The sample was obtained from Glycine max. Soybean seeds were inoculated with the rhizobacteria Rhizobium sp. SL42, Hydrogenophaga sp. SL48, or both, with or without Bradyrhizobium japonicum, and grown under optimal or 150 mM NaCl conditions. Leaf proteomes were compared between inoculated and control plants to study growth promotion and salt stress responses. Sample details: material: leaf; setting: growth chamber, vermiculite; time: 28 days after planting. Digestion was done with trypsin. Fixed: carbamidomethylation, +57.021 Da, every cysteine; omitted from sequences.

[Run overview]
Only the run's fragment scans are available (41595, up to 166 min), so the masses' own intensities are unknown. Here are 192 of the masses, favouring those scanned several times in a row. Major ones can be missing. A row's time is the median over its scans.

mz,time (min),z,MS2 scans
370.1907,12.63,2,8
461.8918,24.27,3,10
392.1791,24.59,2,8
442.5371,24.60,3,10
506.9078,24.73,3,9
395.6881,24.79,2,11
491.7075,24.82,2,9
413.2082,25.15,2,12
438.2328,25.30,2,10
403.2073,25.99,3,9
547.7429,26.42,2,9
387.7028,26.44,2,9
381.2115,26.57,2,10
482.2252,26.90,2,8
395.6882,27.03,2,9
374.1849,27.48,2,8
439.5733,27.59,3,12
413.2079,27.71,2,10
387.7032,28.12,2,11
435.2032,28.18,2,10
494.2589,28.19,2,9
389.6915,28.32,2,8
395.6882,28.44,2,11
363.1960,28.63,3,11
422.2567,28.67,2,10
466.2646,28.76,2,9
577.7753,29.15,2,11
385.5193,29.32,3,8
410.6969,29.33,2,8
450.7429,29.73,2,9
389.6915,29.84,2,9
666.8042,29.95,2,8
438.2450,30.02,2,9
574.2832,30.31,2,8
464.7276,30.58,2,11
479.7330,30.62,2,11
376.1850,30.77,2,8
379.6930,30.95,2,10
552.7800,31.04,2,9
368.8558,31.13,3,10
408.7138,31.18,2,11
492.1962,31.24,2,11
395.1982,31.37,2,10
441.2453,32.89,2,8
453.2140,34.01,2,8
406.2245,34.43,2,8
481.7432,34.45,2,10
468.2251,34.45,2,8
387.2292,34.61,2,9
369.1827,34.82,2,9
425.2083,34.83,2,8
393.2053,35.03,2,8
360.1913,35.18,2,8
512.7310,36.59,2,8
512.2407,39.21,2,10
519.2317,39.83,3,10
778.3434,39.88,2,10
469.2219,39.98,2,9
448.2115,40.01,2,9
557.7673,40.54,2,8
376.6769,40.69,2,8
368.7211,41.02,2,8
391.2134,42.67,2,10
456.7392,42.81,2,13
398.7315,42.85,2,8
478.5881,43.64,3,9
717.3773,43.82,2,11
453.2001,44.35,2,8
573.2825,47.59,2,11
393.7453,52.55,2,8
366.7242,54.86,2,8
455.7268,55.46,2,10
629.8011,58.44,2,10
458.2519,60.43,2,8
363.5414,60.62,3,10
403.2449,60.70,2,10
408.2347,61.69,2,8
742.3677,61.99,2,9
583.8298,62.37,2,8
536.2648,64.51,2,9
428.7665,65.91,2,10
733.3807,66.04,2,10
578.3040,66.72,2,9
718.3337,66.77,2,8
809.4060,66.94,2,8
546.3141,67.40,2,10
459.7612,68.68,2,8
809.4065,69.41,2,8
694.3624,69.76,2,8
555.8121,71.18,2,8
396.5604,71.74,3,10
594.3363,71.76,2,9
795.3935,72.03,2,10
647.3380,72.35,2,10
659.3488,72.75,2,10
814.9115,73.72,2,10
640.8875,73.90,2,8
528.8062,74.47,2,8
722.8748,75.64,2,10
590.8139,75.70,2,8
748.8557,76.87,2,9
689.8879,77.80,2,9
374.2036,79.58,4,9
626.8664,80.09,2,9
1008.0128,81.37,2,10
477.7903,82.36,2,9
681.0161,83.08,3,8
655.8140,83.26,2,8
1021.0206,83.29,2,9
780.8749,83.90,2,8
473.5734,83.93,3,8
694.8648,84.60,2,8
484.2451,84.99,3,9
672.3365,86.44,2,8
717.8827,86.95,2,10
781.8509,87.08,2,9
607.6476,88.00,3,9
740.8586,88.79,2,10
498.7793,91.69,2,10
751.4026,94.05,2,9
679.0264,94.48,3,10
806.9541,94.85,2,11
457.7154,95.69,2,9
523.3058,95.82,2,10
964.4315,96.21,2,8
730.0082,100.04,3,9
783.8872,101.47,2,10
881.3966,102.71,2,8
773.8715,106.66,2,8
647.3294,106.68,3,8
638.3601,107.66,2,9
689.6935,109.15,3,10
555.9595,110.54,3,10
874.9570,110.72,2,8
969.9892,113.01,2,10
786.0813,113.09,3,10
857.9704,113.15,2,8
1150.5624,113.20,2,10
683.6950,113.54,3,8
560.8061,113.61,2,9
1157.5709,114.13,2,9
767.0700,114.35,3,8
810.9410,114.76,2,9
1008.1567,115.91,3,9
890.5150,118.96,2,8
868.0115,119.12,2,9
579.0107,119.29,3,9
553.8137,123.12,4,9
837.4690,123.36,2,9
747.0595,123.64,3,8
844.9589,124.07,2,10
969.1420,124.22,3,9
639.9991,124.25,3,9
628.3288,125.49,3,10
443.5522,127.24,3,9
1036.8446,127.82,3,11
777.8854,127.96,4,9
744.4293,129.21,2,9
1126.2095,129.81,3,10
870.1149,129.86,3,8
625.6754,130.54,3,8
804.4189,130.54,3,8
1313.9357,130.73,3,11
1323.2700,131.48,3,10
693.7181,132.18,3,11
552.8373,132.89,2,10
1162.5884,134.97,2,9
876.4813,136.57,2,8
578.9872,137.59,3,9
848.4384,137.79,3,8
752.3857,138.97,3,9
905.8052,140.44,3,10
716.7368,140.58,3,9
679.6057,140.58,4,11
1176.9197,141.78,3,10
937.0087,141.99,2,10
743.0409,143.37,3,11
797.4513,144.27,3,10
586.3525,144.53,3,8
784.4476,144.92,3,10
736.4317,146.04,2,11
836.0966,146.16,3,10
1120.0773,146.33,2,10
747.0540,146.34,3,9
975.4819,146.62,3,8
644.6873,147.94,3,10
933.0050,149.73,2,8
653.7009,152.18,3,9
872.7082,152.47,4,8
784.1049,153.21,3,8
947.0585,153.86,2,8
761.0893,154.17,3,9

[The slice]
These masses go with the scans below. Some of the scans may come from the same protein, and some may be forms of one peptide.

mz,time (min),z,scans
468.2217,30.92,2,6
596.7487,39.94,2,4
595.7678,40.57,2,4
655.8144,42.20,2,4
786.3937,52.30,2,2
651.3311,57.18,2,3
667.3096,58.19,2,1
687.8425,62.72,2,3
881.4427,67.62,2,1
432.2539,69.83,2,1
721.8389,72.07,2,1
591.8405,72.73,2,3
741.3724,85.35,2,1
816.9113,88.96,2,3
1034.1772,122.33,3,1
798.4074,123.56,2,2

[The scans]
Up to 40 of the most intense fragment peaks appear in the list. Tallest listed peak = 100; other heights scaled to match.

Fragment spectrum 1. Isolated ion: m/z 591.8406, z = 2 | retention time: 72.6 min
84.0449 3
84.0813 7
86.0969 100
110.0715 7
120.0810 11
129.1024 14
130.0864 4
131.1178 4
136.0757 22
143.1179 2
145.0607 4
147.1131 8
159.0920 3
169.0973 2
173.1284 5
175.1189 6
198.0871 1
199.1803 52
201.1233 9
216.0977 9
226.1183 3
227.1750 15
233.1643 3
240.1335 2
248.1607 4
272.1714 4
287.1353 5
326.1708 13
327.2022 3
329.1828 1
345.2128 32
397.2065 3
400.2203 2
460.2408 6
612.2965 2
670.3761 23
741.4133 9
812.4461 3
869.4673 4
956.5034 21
Peaks accounted for:
Imm-K-NH3 84.0813
Imm-L/I 86.0969
y1-H2O 129.1024
y1-NH3 130.0864
internal SG 145.0607
y1 147.1131
internal AP 169.0973
internal LS-CO 173.1284
internal SGA-H2O 198.0871
a2 199.1803
internal LS 201.1233
internal SGA 216.0977
b2 227.1750
internal AAP 240.1335
y2 248.1607
internal SGAA 287.1353
internal PLD 326.1708
y3-H2O 327.2022
internal LSGA 329.1828
y3 345.2128
internal APLD 397.2065
y4 460.2408
y6 670.3761
y7 741.4133
y8 812.4461
y9 869.4673
y10 956.5034
Ranking:
* LLSGAAPLDPTK (confident)

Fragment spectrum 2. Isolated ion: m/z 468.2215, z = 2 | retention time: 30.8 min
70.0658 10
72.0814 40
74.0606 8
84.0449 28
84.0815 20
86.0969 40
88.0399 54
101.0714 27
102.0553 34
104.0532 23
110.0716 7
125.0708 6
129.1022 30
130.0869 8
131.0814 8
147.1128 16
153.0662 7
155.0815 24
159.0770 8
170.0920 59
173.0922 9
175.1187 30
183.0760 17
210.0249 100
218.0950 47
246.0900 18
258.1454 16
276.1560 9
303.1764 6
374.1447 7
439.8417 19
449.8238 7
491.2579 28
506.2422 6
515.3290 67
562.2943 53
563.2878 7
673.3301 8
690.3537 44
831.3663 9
Peaks accounted for:
Imm-T 74.0606
Imm-Q-NH3 84.0449
Imm-Q 101.0714
Imm-M 104.0532
y1 175.1187
a2 218.0950
b2 246.0900
y3 303.1764
b3 374.1447
y5 491.2579
y6 562.2943
y7-NH3 673.3301
y7 690.3537
Ranking:
* NMQASTGAR (confident)

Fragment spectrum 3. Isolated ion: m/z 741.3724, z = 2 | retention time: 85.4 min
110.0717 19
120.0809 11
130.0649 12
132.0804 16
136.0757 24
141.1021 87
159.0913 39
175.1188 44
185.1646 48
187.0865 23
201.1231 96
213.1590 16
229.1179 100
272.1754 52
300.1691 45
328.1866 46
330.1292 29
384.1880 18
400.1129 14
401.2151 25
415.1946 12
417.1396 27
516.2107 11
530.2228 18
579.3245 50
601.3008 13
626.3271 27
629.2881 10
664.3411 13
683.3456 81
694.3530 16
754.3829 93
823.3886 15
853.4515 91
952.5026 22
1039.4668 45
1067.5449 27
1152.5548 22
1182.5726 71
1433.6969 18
Peaks accounted for:
Imm-W 159.0913
y1 175.1188
a2 272.1754
b2 300.1691
internal DDV 330.1292
y3-NH3 384.1880
y3 401.2151
b3 415.1946
internal WDD 417.1396
internal WDDV 516.2107
b4 530.2228
a5 601.3008
y5 626.3271
b5 629.2881
y6 683.3456
y7 754.3829
y8 853.4515
y10 1067.5449
y11 1182.5726
Ranking:
* LWDDVVAGPQPER (confident)

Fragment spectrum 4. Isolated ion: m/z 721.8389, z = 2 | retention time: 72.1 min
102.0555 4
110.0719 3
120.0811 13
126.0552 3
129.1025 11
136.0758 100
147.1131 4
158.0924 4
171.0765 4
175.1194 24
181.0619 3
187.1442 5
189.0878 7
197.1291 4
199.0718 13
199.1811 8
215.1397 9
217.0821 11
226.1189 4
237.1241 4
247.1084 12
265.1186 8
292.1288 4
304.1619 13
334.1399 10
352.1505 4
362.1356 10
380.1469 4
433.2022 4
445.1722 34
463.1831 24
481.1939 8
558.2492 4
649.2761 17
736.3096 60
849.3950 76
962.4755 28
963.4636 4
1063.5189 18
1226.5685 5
Peaks accounted for:
a1 102.0555
Imm-Y 136.0758
y1-NH3 158.0924
y1 175.1194
internal TI-CO 187.1442
a2 189.0878
internal TI-H2O 197.1291
b2-H2O 199.0718
internal TI 215.1397
b2 217.0821
internal YT-CO 237.1241
internal YT-H2O 247.1084
internal YT 265.1186
y2 304.1619
a3 352.1505
b3-H2O 362.1356
b3 380.1469
y3 433.2022
b4-H2O 463.1831
b4 481.1939
y5 649.2761
y6 736.3096
y7 849.3950
y8 962.4755
y9 1063.5189
y10 1226.5685
Ranking:
* ESYTILSSEEER (confident)

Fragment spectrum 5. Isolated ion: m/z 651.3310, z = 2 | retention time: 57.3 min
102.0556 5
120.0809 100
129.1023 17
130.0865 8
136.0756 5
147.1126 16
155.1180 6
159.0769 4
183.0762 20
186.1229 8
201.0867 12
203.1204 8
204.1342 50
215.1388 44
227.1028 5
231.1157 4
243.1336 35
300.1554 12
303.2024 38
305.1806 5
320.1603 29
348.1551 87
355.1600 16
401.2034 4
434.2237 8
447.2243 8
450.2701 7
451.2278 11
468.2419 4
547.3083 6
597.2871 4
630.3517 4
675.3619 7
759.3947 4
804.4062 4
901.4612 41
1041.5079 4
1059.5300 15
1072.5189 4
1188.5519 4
Peaks accounted for:
Imm-E 102.0556
y1-H2O 129.1023
y1-NH3 130.0865
y1 147.1126
a2 215.1388
b2 243.1336
b3 300.1554
y3 305.1806
internal PEQ 355.1600
b4 401.2034
y4 434.2237
internal PEQI 468.2419
y5 547.3083
internal PEQIE 597.2871
y6 675.3619
y7 804.4062
y8 901.4612
y10-H2O 1041.5079
y10 1059.5300
Ranking:
* IEGTPEQIESAK (confident)

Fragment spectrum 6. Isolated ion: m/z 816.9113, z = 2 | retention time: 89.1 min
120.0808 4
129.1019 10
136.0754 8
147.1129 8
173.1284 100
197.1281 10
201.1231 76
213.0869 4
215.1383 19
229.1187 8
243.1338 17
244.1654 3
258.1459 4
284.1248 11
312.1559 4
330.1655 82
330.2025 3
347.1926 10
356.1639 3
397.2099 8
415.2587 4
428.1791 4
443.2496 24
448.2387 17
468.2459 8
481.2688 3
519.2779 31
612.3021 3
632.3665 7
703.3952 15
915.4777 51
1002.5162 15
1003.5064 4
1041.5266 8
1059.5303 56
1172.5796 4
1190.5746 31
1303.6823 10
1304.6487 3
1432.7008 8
Peaks accounted for:
y1-H2O 129.1019
y1 147.1129
a2 173.1284
b2 201.1231
internal PD 213.0869
internal EL-CO 215.1383
internal VE 229.1187
internal EL 243.1338
y2-H2O 258.1459
internal PDA 284.1248
b3-H2O 312.1559
b3 330.1655
y3 347.1926
internal PDAI 397.2099
a4 415.2587
b4 443.2496
y4 448.2387
internal PDAIA 468.2459
y5 519.2779
y6 632.3665
y7 703.3952
y9 915.4777
y10 1002.5162
y11-H2O 1041.5266
y11 1059.5303
y12 1190.5746
y14 1432.7008
Ranking:
* TVELMGSPDAIATAEK (confident)

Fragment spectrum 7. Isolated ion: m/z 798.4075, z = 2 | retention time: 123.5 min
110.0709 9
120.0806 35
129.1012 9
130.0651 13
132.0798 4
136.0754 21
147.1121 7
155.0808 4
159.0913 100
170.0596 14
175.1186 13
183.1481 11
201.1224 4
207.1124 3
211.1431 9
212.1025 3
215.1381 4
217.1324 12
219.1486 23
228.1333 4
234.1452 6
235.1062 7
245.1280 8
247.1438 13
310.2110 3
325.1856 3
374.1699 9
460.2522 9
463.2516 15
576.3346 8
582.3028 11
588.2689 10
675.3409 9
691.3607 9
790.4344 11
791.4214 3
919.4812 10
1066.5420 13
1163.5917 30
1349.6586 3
Peaks accounted for:
Imm-F 120.0806
y1-H2O 129.1012
y1 147.1121
Imm-W 159.0913
internal IT 215.1381
internal PF-CO 217.1324
a2 219.1486
y2 234.1452
internal PF 245.1280
b2 247.1438
internal PFE 374.1699
y4 463.2516
y5 576.3346
y10++ 582.3028
internal PFEVD 588.2689
y11++ 675.3409
y6 691.3607
y7 790.4344
y8 919.4812
y9 1066.5420
y10 1163.5917
y11 1349.6586
Ranking:
* FVWPFEVDITQSK (confident)

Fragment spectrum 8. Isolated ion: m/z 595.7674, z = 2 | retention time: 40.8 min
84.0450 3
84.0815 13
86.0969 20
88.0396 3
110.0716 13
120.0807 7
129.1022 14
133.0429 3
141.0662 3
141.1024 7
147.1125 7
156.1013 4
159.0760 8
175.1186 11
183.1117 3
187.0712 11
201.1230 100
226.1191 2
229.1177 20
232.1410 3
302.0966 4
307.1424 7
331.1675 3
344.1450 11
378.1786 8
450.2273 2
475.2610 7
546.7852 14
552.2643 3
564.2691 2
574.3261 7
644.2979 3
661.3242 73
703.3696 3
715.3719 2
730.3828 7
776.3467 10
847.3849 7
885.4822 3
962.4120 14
Peaks accounted for:
Imm-L/I 86.0969
a1 88.0396
internal DA-CO 159.0760
y1 175.1186
internal DA 187.0712
a2 201.1230
b2 229.1177
internal DAD 302.0966
y6++ 331.1675
b3 344.1450
y4 450.2273
y5 564.2691
y6-NH3 644.2979
y6 661.3242
y7 776.3467
y8 847.3849
y9 962.4120
Ranking:
* DIDADPNSSTR (confident)

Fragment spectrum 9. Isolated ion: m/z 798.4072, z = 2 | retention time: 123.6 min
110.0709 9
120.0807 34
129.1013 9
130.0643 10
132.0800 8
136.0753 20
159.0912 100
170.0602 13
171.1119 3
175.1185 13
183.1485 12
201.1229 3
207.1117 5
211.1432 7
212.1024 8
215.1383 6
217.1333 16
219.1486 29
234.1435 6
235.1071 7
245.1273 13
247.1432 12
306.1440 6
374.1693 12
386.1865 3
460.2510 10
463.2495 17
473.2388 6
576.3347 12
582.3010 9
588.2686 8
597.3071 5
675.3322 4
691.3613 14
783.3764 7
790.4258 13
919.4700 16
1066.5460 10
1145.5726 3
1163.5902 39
The same precursor as scan 7 and at about the same time. Recurring here: that scan's y5, y6, y7, y8, y9, y10, y10++ and y11++.
Peaks accounted for:
Imm-F 120.0807
y1-H2O 129.1013
Imm-W 159.0912
internal IT 215.1383
internal PF-CO 217.1333
a2 219.1486
y2 234.1435
internal PF 245.1273
b2 247.1432
internal PFE 374.1693
y4 463.2495
internal PFEV 473.2388
y5 576.3347
y10++ 582.3010
internal PFEVD 588.2686
y11++ 675.3322
y6 691.3613
y7 790.4258
y8 919.4700
y9 1066.5460
y10-H2O 1145.5726
y10 1163.5902
Ranking:
* FVWPFEVDITQSK (confident)

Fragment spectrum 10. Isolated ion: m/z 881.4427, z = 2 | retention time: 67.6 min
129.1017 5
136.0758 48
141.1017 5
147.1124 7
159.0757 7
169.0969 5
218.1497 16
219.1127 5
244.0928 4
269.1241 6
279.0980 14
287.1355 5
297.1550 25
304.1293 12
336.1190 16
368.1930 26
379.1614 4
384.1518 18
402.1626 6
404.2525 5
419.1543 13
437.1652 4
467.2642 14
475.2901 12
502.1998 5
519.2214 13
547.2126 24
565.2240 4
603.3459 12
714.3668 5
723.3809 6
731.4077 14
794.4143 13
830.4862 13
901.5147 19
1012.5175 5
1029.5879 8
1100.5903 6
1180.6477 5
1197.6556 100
Peaks accounted for:
y1-H2O 129.1017
Imm-Y 136.0758
internal AP-CO 141.1017
y1 147.1124
b2 159.0757
internal AP 169.0969
y2 218.1497
internal DGA 244.0928
internal QAS-H2O 269.1241
internal YD 279.0980
internal QAS 287.1355
internal PAQ 297.1550
b3-H2O 304.1293
internal YDG 336.1190
internal APAQ 368.1930
y4 404.2525
b4-H2O 419.1543
b4 437.1652
internal PAQAV 467.2642
y5 475.2901
b6-H2O 547.2126
b6 565.2240
y6 603.3459
y7-NH3 714.3668
y7 731.4077
y8 830.4862
y9 901.5147
y10 1029.5879
y11 1100.5903
y12-NH3 1180.6477
y12 1197.6556
Ranking:
* GTYDGAPAQAVQQASVAK (confident)

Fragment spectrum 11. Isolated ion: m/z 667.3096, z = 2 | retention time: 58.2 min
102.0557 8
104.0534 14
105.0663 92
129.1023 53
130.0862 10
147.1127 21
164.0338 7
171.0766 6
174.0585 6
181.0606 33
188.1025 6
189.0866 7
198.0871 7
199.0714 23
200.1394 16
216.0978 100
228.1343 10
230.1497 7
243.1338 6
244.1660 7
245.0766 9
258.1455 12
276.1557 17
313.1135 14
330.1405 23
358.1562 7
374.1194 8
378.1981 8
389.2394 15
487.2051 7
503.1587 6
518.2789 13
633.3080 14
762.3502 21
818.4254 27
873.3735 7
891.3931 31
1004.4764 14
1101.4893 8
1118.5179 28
Peaks accounted for:
Imm-E 102.0557
y1-H2O 129.1023
y1-NH3 130.0862
y1 147.1127
a2 188.1025
b2-H2O 198.0871
b2-NH3 199.0714
internal NL-CO 200.1394
b2 216.0978
internal NL 228.1343
internal LE 243.1338
internal ED 245.0766
y2-H2O 258.1455
y2 276.1557
b3-NH3 313.1135
b3 330.1405
internal EED 374.1194
y3 389.2394
internal LEED 487.2051
internal EEDE 503.1587
y4 518.2789
y5 633.3080
y6 762.3502
y7 891.3931
y8 1004.4764
y9-NH3 1101.4893
y9 1118.5179
Ranking:
* SQNLEEDELEK (confident)

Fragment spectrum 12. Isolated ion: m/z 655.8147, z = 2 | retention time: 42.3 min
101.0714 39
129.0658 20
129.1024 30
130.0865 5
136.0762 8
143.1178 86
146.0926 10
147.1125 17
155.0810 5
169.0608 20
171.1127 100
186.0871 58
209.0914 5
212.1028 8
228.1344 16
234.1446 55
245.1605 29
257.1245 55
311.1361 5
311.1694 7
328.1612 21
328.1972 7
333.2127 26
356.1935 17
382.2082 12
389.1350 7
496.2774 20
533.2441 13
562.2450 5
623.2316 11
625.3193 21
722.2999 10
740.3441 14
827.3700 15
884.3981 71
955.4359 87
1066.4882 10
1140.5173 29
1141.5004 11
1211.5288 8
Peaks accounted for:
Imm-Q 101.0714
internal AG 129.0658
y1-H2O 129.1024
y1-NH3 130.0865
Imm-Y 136.0762
a2 143.1178
y1 147.1125
b2 171.1127
internal GQ 186.0871
b3 228.1344
y2 234.1446
internal AGQ 257.1245
internal AGQA 328.1612
a4 328.1972
y3 333.2127
b4 356.1935
y4 496.2774
y10-H2O++ 533.2441
y11-NH3++ 562.2450
y5 625.3193
y6 740.3441
y7 827.3700
y8 884.3981
y9 955.4359
y11 1140.5173
Ranking:
* VAGQAGSDEYVSK (confident)

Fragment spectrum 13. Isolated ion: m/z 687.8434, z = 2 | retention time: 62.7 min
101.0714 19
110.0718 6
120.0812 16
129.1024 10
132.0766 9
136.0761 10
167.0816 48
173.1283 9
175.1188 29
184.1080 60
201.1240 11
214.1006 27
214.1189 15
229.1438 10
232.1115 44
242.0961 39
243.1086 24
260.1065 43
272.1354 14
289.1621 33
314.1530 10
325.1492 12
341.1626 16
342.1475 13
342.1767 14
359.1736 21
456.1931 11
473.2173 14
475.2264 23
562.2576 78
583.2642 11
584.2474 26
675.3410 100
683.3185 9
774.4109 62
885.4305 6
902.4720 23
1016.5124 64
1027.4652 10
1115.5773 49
Peaks accounted for:
a1 101.0714
internal IS-CO 173.1283
y1 175.1188
internal IS 201.1240
internal VN 214.1189
a2 232.1115
b2-H2O 242.0961
internal NQ 243.1086
b2 260.1065
y2-NH3 272.1354
y2 289.1621
b3-H2O 341.1626
b3-NH3 342.1475
internal VNQ 342.1767
b3 359.1736
b4-NH3 456.1931
b4 473.2173
y4 475.2264
y5 562.2576
b5-H2O 583.2642
b5-NH3 584.2474
y6 675.3410
b6-NH3 683.3185
y7 774.4109
y8 902.4720
y9 1016.5124
y10 1115.5773
Ranking:
* QMVNQVISGENR (confident)

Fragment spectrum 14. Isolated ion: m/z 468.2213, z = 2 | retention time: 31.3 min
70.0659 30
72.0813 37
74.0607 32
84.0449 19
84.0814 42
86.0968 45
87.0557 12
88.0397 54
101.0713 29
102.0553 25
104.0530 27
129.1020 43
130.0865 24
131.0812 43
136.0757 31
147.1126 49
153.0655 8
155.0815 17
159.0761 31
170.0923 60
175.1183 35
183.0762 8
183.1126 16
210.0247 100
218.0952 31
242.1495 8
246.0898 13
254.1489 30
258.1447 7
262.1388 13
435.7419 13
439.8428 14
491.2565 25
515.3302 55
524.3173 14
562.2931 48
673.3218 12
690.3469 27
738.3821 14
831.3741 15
Same precursor as scan 2. The peaks in common include scan 2's b2, y1, y5, y6 and y7.
Peaks accounted for:
Imm-T 74.0607
Imm-Q-NH3 84.0449
a1 87.0557
Imm-Q 101.0713
Imm-M 104.0530
y1 175.1183
a2 218.0952
b2 246.0898
y5 491.2565
y6 562.2931
y7-NH3 673.3218
y7 690.3469
Ranking:
* NMQASTGAR (confident)

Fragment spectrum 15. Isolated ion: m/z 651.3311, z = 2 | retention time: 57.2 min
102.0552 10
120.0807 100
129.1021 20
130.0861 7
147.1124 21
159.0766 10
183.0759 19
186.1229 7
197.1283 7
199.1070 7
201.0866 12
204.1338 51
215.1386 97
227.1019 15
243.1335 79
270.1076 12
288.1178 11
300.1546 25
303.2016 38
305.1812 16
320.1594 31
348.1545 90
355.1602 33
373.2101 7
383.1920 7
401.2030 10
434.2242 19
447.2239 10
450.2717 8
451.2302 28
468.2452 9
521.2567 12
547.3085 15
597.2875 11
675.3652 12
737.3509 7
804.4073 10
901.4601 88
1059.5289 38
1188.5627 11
The same precursor as scan 5 and at about the same time. Recurring here: scan 5's y1, y3, y4, y5, y6, y7, y8 and y10.
Peaks accounted for:
Imm-E 102.0552
y1-H2O 129.1021
y1-NH3 130.0861
y1 147.1124
internal GT 159.0766
internal TP 199.1070
a2 215.1386
internal PE 227.1019
b2 243.1335
internal EGT-H2O 270.1076
internal EGT 288.1178
b3 300.1546
y3 305.1812
internal PEQ 355.1602
a4 373.2101
b4-H2O 383.1920
b4 401.2030
y4 434.2242
y8++ 451.2302
internal PEQI 468.2452
y5 547.3085
internal PEQIE 597.2875
y6 675.3652
b7-H2O 737.3509
y7 804.4073
y8 901.4601
y10 1059.5289
y11 1188.5627
Ranking:
* IEGTPEQIESAK (confident)

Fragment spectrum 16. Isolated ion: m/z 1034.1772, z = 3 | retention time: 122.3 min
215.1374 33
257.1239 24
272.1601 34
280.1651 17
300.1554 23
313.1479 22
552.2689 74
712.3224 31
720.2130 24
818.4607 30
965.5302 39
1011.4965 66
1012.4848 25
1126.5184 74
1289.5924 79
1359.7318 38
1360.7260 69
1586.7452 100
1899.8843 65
Peaks accounted for:
b2 215.1374
internal GAQ 257.1239
b3 272.1601
internal TPT 300.1554
internal PNT 313.1479
y6 712.3224
y8 1011.4965
y9 1126.5184
y10 1289.5924
y13 1586.7452
Ranking:
* TIGAQMFDKPLPNTPTVYDWLYSGETR (fairly confident)

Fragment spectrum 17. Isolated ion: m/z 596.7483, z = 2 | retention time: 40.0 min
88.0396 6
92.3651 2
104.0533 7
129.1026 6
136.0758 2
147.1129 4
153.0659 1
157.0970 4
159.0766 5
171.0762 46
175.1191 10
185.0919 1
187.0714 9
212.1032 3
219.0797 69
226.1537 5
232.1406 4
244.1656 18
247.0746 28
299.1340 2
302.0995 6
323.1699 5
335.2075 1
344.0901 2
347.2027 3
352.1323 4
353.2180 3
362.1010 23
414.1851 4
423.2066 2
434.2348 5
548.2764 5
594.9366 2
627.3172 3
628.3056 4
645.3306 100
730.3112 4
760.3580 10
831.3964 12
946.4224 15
Peaks accounted for:
a1 88.0396
Imm-M 104.0533
internal SA 159.0766
y1 175.1191
internal DA 187.0714
internal PN 212.1032
a2 219.0797
b2 247.0746
internal PNS 299.1340
internal DAD 302.0995
y6++ 323.1699
b3-H2O 344.0901
y3 347.2027
b3 362.1010
y4 434.2348
y5 548.2764
y6-H2O 627.3172
y6-NH3 628.3056
y6 645.3306
y7 760.3580
y8 831.3964
y9 946.4224
Ranking:
* DMDADPNSATR (confident)

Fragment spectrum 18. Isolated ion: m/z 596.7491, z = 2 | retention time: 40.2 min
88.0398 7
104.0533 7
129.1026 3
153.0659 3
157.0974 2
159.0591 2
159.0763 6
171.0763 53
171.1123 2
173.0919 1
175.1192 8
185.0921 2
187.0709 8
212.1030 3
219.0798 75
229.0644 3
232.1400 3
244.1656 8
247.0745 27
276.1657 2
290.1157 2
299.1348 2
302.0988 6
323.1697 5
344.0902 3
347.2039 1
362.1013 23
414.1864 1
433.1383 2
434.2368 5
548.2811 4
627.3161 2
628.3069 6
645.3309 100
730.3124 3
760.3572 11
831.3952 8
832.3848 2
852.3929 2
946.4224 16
Same precursor as scan 17 and at about the same time. The peaks in common include that scan's y3, y4, y5, y6, y6++, y7, y8 and y9.
Peaks accounted for:
a1 88.0398
Imm-M 104.0533
internal SA 159.0763
internal AT 173.0919
y1 175.1192
internal DA 187.0709
internal PN 212.1030
a2 219.0798
b2-H2O 229.0644
b2 247.0745
y2 276.1657
internal PNS 299.1348
internal DAD 302.0988
y6++ 323.1697
b3-H2O 344.0902
y3 347.2039
b3 362.1013
b4 433.1383
y4 434.2368
y5 548.2811
y6-H2O 627.3161
y6-NH3 628.3069
y6 645.3309
y7 760.3572
y8 831.3952
y9 946.4224
Ranking:
* DMDADPNSATR (confident)

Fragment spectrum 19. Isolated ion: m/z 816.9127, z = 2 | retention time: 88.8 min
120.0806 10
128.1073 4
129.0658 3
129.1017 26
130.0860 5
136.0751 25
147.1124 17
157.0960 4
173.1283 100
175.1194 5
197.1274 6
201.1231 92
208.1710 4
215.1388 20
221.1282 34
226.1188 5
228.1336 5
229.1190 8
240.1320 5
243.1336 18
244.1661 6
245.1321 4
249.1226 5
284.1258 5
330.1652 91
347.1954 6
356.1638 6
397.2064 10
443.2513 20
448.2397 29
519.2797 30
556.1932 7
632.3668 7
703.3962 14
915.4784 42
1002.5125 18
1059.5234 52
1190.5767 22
The same precursor as scan 6 and at about the same time. The peaks in common include that scan's y4, y5, y6, y7, y9, y10, y11 and y12.
Peaks accounted for:
y1-H2O 129.1017
y1-NH3 130.0860
y1 147.1124
a2 173.1283
b2 201.1231
internal EL-CO 215.1388
internal VE 229.1190
internal EL 243.1336
internal LM 245.1321
internal PDA 284.1258
b3 330.1652
y3 347.1954
internal PDAI 397.2064
b4 443.2513
y4 448.2397
y5 519.2797
y6 632.3668
y7 703.3962
y9 915.4784
y10 1002.5125
y11 1059.5234
y12 1190.5767
Ranking:
* TVELMGSPDAIATAEK (confident)

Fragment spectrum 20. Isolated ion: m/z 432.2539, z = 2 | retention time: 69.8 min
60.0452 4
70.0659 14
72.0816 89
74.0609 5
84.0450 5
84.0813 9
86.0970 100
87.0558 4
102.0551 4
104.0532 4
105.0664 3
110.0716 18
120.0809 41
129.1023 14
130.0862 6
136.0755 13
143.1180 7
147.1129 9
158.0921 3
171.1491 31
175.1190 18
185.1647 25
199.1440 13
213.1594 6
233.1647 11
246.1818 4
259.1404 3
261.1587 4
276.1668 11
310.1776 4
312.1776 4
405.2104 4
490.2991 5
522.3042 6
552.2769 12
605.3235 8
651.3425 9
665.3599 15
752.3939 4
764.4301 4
Peaks accounted for:
Imm-S 60.0452
Imm-V 72.0816
Imm-K-NH3 84.0813
Imm-L/I 86.0970
Imm-N 87.0558
Imm-F 120.0809
y1-H2O 129.1023
y1-NH3 130.0862
y1 147.1129
a2 171.1491
internal VL-CO 185.1647
b2 199.1440
internal VL 213.1594
y2 261.1587
y4 405.2104
y5 552.2769
y6 665.3599
y7 764.4301
Ranking:
* VVLFGSNK (fairly confident)

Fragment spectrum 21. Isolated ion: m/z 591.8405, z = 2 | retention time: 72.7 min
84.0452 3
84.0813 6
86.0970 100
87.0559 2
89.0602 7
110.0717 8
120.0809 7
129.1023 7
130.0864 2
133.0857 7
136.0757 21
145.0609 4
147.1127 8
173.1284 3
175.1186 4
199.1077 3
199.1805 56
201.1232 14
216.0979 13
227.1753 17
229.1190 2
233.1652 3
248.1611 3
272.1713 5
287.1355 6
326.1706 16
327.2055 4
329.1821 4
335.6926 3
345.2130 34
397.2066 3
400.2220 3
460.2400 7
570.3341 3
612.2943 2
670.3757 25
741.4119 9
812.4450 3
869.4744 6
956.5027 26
Same precursor as scan 1 and at about the same time. The peaks in common include that scan's y2, y3, y4, y6, y7, y8, y9 and y10.
Peaks accounted for:
Imm-K-NH3 84.0813
Imm-L/I 86.0970
y1-H2O 129.1023
y1-NH3 130.0864
internal SG 145.0609
y1 147.1127
internal LS-CO 173.1284
internal PT 199.1077
a2 199.1805
internal LS 201.1232
internal SGA 216.0979
b2 227.1753
internal LD 229.1190
y2 248.1611
internal SGAA 287.1355
internal PLD 326.1706
y3-H2O 327.2055
internal LSGA 329.1821
y6++ 335.6926
y3 345.2130
internal APLD 397.2066
y4 460.2400
y6 670.3757
y7 741.4119
y8 812.4450
y9 869.4744
y10 956.5027
Ranking:
* LLSGAAPLDPTK (confident)

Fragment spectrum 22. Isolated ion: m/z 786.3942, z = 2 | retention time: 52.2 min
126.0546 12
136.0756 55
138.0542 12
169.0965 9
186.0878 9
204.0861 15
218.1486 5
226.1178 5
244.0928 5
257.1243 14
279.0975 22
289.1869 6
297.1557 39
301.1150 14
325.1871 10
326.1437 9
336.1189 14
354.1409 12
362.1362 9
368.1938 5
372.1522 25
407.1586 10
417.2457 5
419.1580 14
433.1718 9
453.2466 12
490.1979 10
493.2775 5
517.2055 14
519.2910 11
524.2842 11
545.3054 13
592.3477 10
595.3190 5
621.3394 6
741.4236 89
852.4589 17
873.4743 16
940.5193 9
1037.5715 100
Peaks accounted for:
Imm-Y 136.0756
internal AP 169.0965
y2 218.1486
internal QP 226.1178
internal DGA 244.0928
internal QQ 257.1243
internal YD 279.0975
y3 289.1869
internal PAQ 297.1557
internal QPV 325.1871
internal YDG 336.1189
internal APAQ 368.1938
b4 407.1586
y4 417.2457
internal QPVQ 453.2466
internal PAQPV 493.2775
b6-H2O 517.2055
y10++ 519.2910
internal PVQQA 524.2842
y5 545.3054
internal PVQQAA 595.3190
internal PAQPVQ 621.3394
y7 741.4236
y8-NH3 852.4589
y9 940.5193
y10 1037.5715
Ranking:
* GAYDGAPAQPVQQAAK (confident)

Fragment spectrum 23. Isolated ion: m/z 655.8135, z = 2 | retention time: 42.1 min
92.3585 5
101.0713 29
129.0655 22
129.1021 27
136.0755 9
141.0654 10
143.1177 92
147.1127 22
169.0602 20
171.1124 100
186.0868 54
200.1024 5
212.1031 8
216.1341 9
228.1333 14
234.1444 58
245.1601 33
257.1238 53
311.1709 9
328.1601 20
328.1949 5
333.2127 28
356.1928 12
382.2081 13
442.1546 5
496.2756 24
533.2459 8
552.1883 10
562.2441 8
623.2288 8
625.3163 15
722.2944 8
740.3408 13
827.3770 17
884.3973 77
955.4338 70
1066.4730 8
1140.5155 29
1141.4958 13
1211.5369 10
Same precursor as scan 12 and at about the same time. The peaks in common include scan 12's y3, y4, y5, y6, y7, y8, y9 and y11.
Peaks accounted for:
Imm-Q 101.0713
internal AG 129.0655
y1-H2O 129.1021
Imm-Y 136.0755
a2 143.1177
y1 147.1127
b2 171.1124
internal GQ 186.0868
internal QA 200.1024
y2-H2O 216.1341
b3 228.1333
y2 234.1444
internal AGQ 257.1238
internal AGQA 328.1601
a4 328.1949
y3 333.2127
b4 356.1928
y4 496.2756
y10-H2O++ 533.2459
y11-NH3++ 562.2441
y5 625.3163
y6 740.3408
y7 827.3770
y8 884.3973
y9 955.4338
y10-NH3 1066.4730
y11 1140.5155
Ranking:
* VAGQAGSDEYVSK (confident)

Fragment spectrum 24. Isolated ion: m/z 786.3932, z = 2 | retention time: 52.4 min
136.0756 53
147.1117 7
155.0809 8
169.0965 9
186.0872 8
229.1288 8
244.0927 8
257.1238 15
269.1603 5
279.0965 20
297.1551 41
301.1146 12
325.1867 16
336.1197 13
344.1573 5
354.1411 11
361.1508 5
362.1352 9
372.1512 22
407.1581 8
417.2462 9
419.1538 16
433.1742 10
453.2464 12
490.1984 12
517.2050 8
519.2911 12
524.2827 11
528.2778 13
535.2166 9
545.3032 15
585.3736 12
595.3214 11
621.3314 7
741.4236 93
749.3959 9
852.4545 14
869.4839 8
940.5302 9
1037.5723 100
The same precursor as scan 22 and at about the same time. The peaks in common include scan 22's b4, y4, y5, y7, y9, y10 and y10++.
Peaks accounted for:
Imm-Y 136.0756
y1 147.1117
internal AP 169.0965
internal QQ-CO 229.1288
internal DGA 244.0927
internal QQ 257.1238
internal YD 279.0965
internal PAQ 297.1551
internal QPV 325.1867
internal YDG 336.1197
b4 407.1581
y4 417.2462
internal QPVQ 453.2464
b6-H2O 517.2050
y10++ 519.2911
internal PVQQA 524.2827
y5-NH3 528.2778
b6 535.2166
y5 545.3032
internal PVQQAA 595.3214
internal PAQPVQ 621.3314
y7 741.4236
y8-NH3 852.4545
y8 869.4839
y9 940.5302
y10 1037.5723
Ranking:
* GAYDGAPAQPVQQAAK (confident)

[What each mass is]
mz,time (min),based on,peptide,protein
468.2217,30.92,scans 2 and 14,NMQASTGAR,K Homology domain-containing protein (I1MXD1)
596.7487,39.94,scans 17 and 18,DMDADPNSATR,K Homology domain-containing protein (I1MXD1)
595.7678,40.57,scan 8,DIDADPNSSTR,a variant or close relative of K Homology domain-containing protein (I1MXD1)
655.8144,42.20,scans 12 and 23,VAGQAGSDEYVSK,K Homology domain-containing protein (I1MXD1)
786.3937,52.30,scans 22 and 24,GAYDGAPAQPVQQAAK,K Homology domain-containing protein (I1MXD1)
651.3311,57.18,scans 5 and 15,IEGTPEQIESAK,K Homology domain-containing protein (I1MXD1)
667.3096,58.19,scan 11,SQNLEEDELEK,J domain-containing protein (I1K8F9)
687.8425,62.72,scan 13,QMVNQVISGENR,K Homology domain-containing protein (I1MXD1)
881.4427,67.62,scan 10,GTYDGAPAQAVQQASVAK,a variant or close relative of K Homology domain-containing protein (I1MXD1)
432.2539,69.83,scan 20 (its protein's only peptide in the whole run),VVLFGSNK,Uncharacterized protein (I1MVY6) (rests on one peptide)
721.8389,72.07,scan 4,ESYTILSSEEER,J domain-containing protein (I1K8F9)
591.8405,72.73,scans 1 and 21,LLSGAAPLDPTK,K Homology domain-containing protein (I1MXD1)
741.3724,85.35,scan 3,LWDDVVAGPQPER,Auxin-repressed protein (C6TKV0)
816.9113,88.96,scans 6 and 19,TVELMGSPDAIATAEK,K Homology domain-containing protein (I1MXD1)
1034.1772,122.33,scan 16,TIGAQMFDKPLPNTPTVYDWLYSGETR,Auxin-repressed protein (C6TKV0)
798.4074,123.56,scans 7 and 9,FVWPFEVDITQSK,J domain-containing protein (I1K8F9)

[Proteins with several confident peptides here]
- Scans 1, 2, 5, 6, 8, 10, 12, 13, 14, 15, 17, 18, 19, 21, 22, 23 and 24: 10 peptides of K Homology domain-containing protein (LOC100782717, I1MXD1) or of its close relatives.
- Scans 3 and 16: 2 peptides of Auxin-repressed protein (LOC100799417, C6TKV0). These scans cover residues 7-19 and 87-113 of its 117 residues.
- Scans 4, 7, 9 and 11: 3 peptides of J domain-containing protein (LOC100782990, I1K8F9). These scans cover residues 119-129, 136-147 and 163-175 of its 215 residues.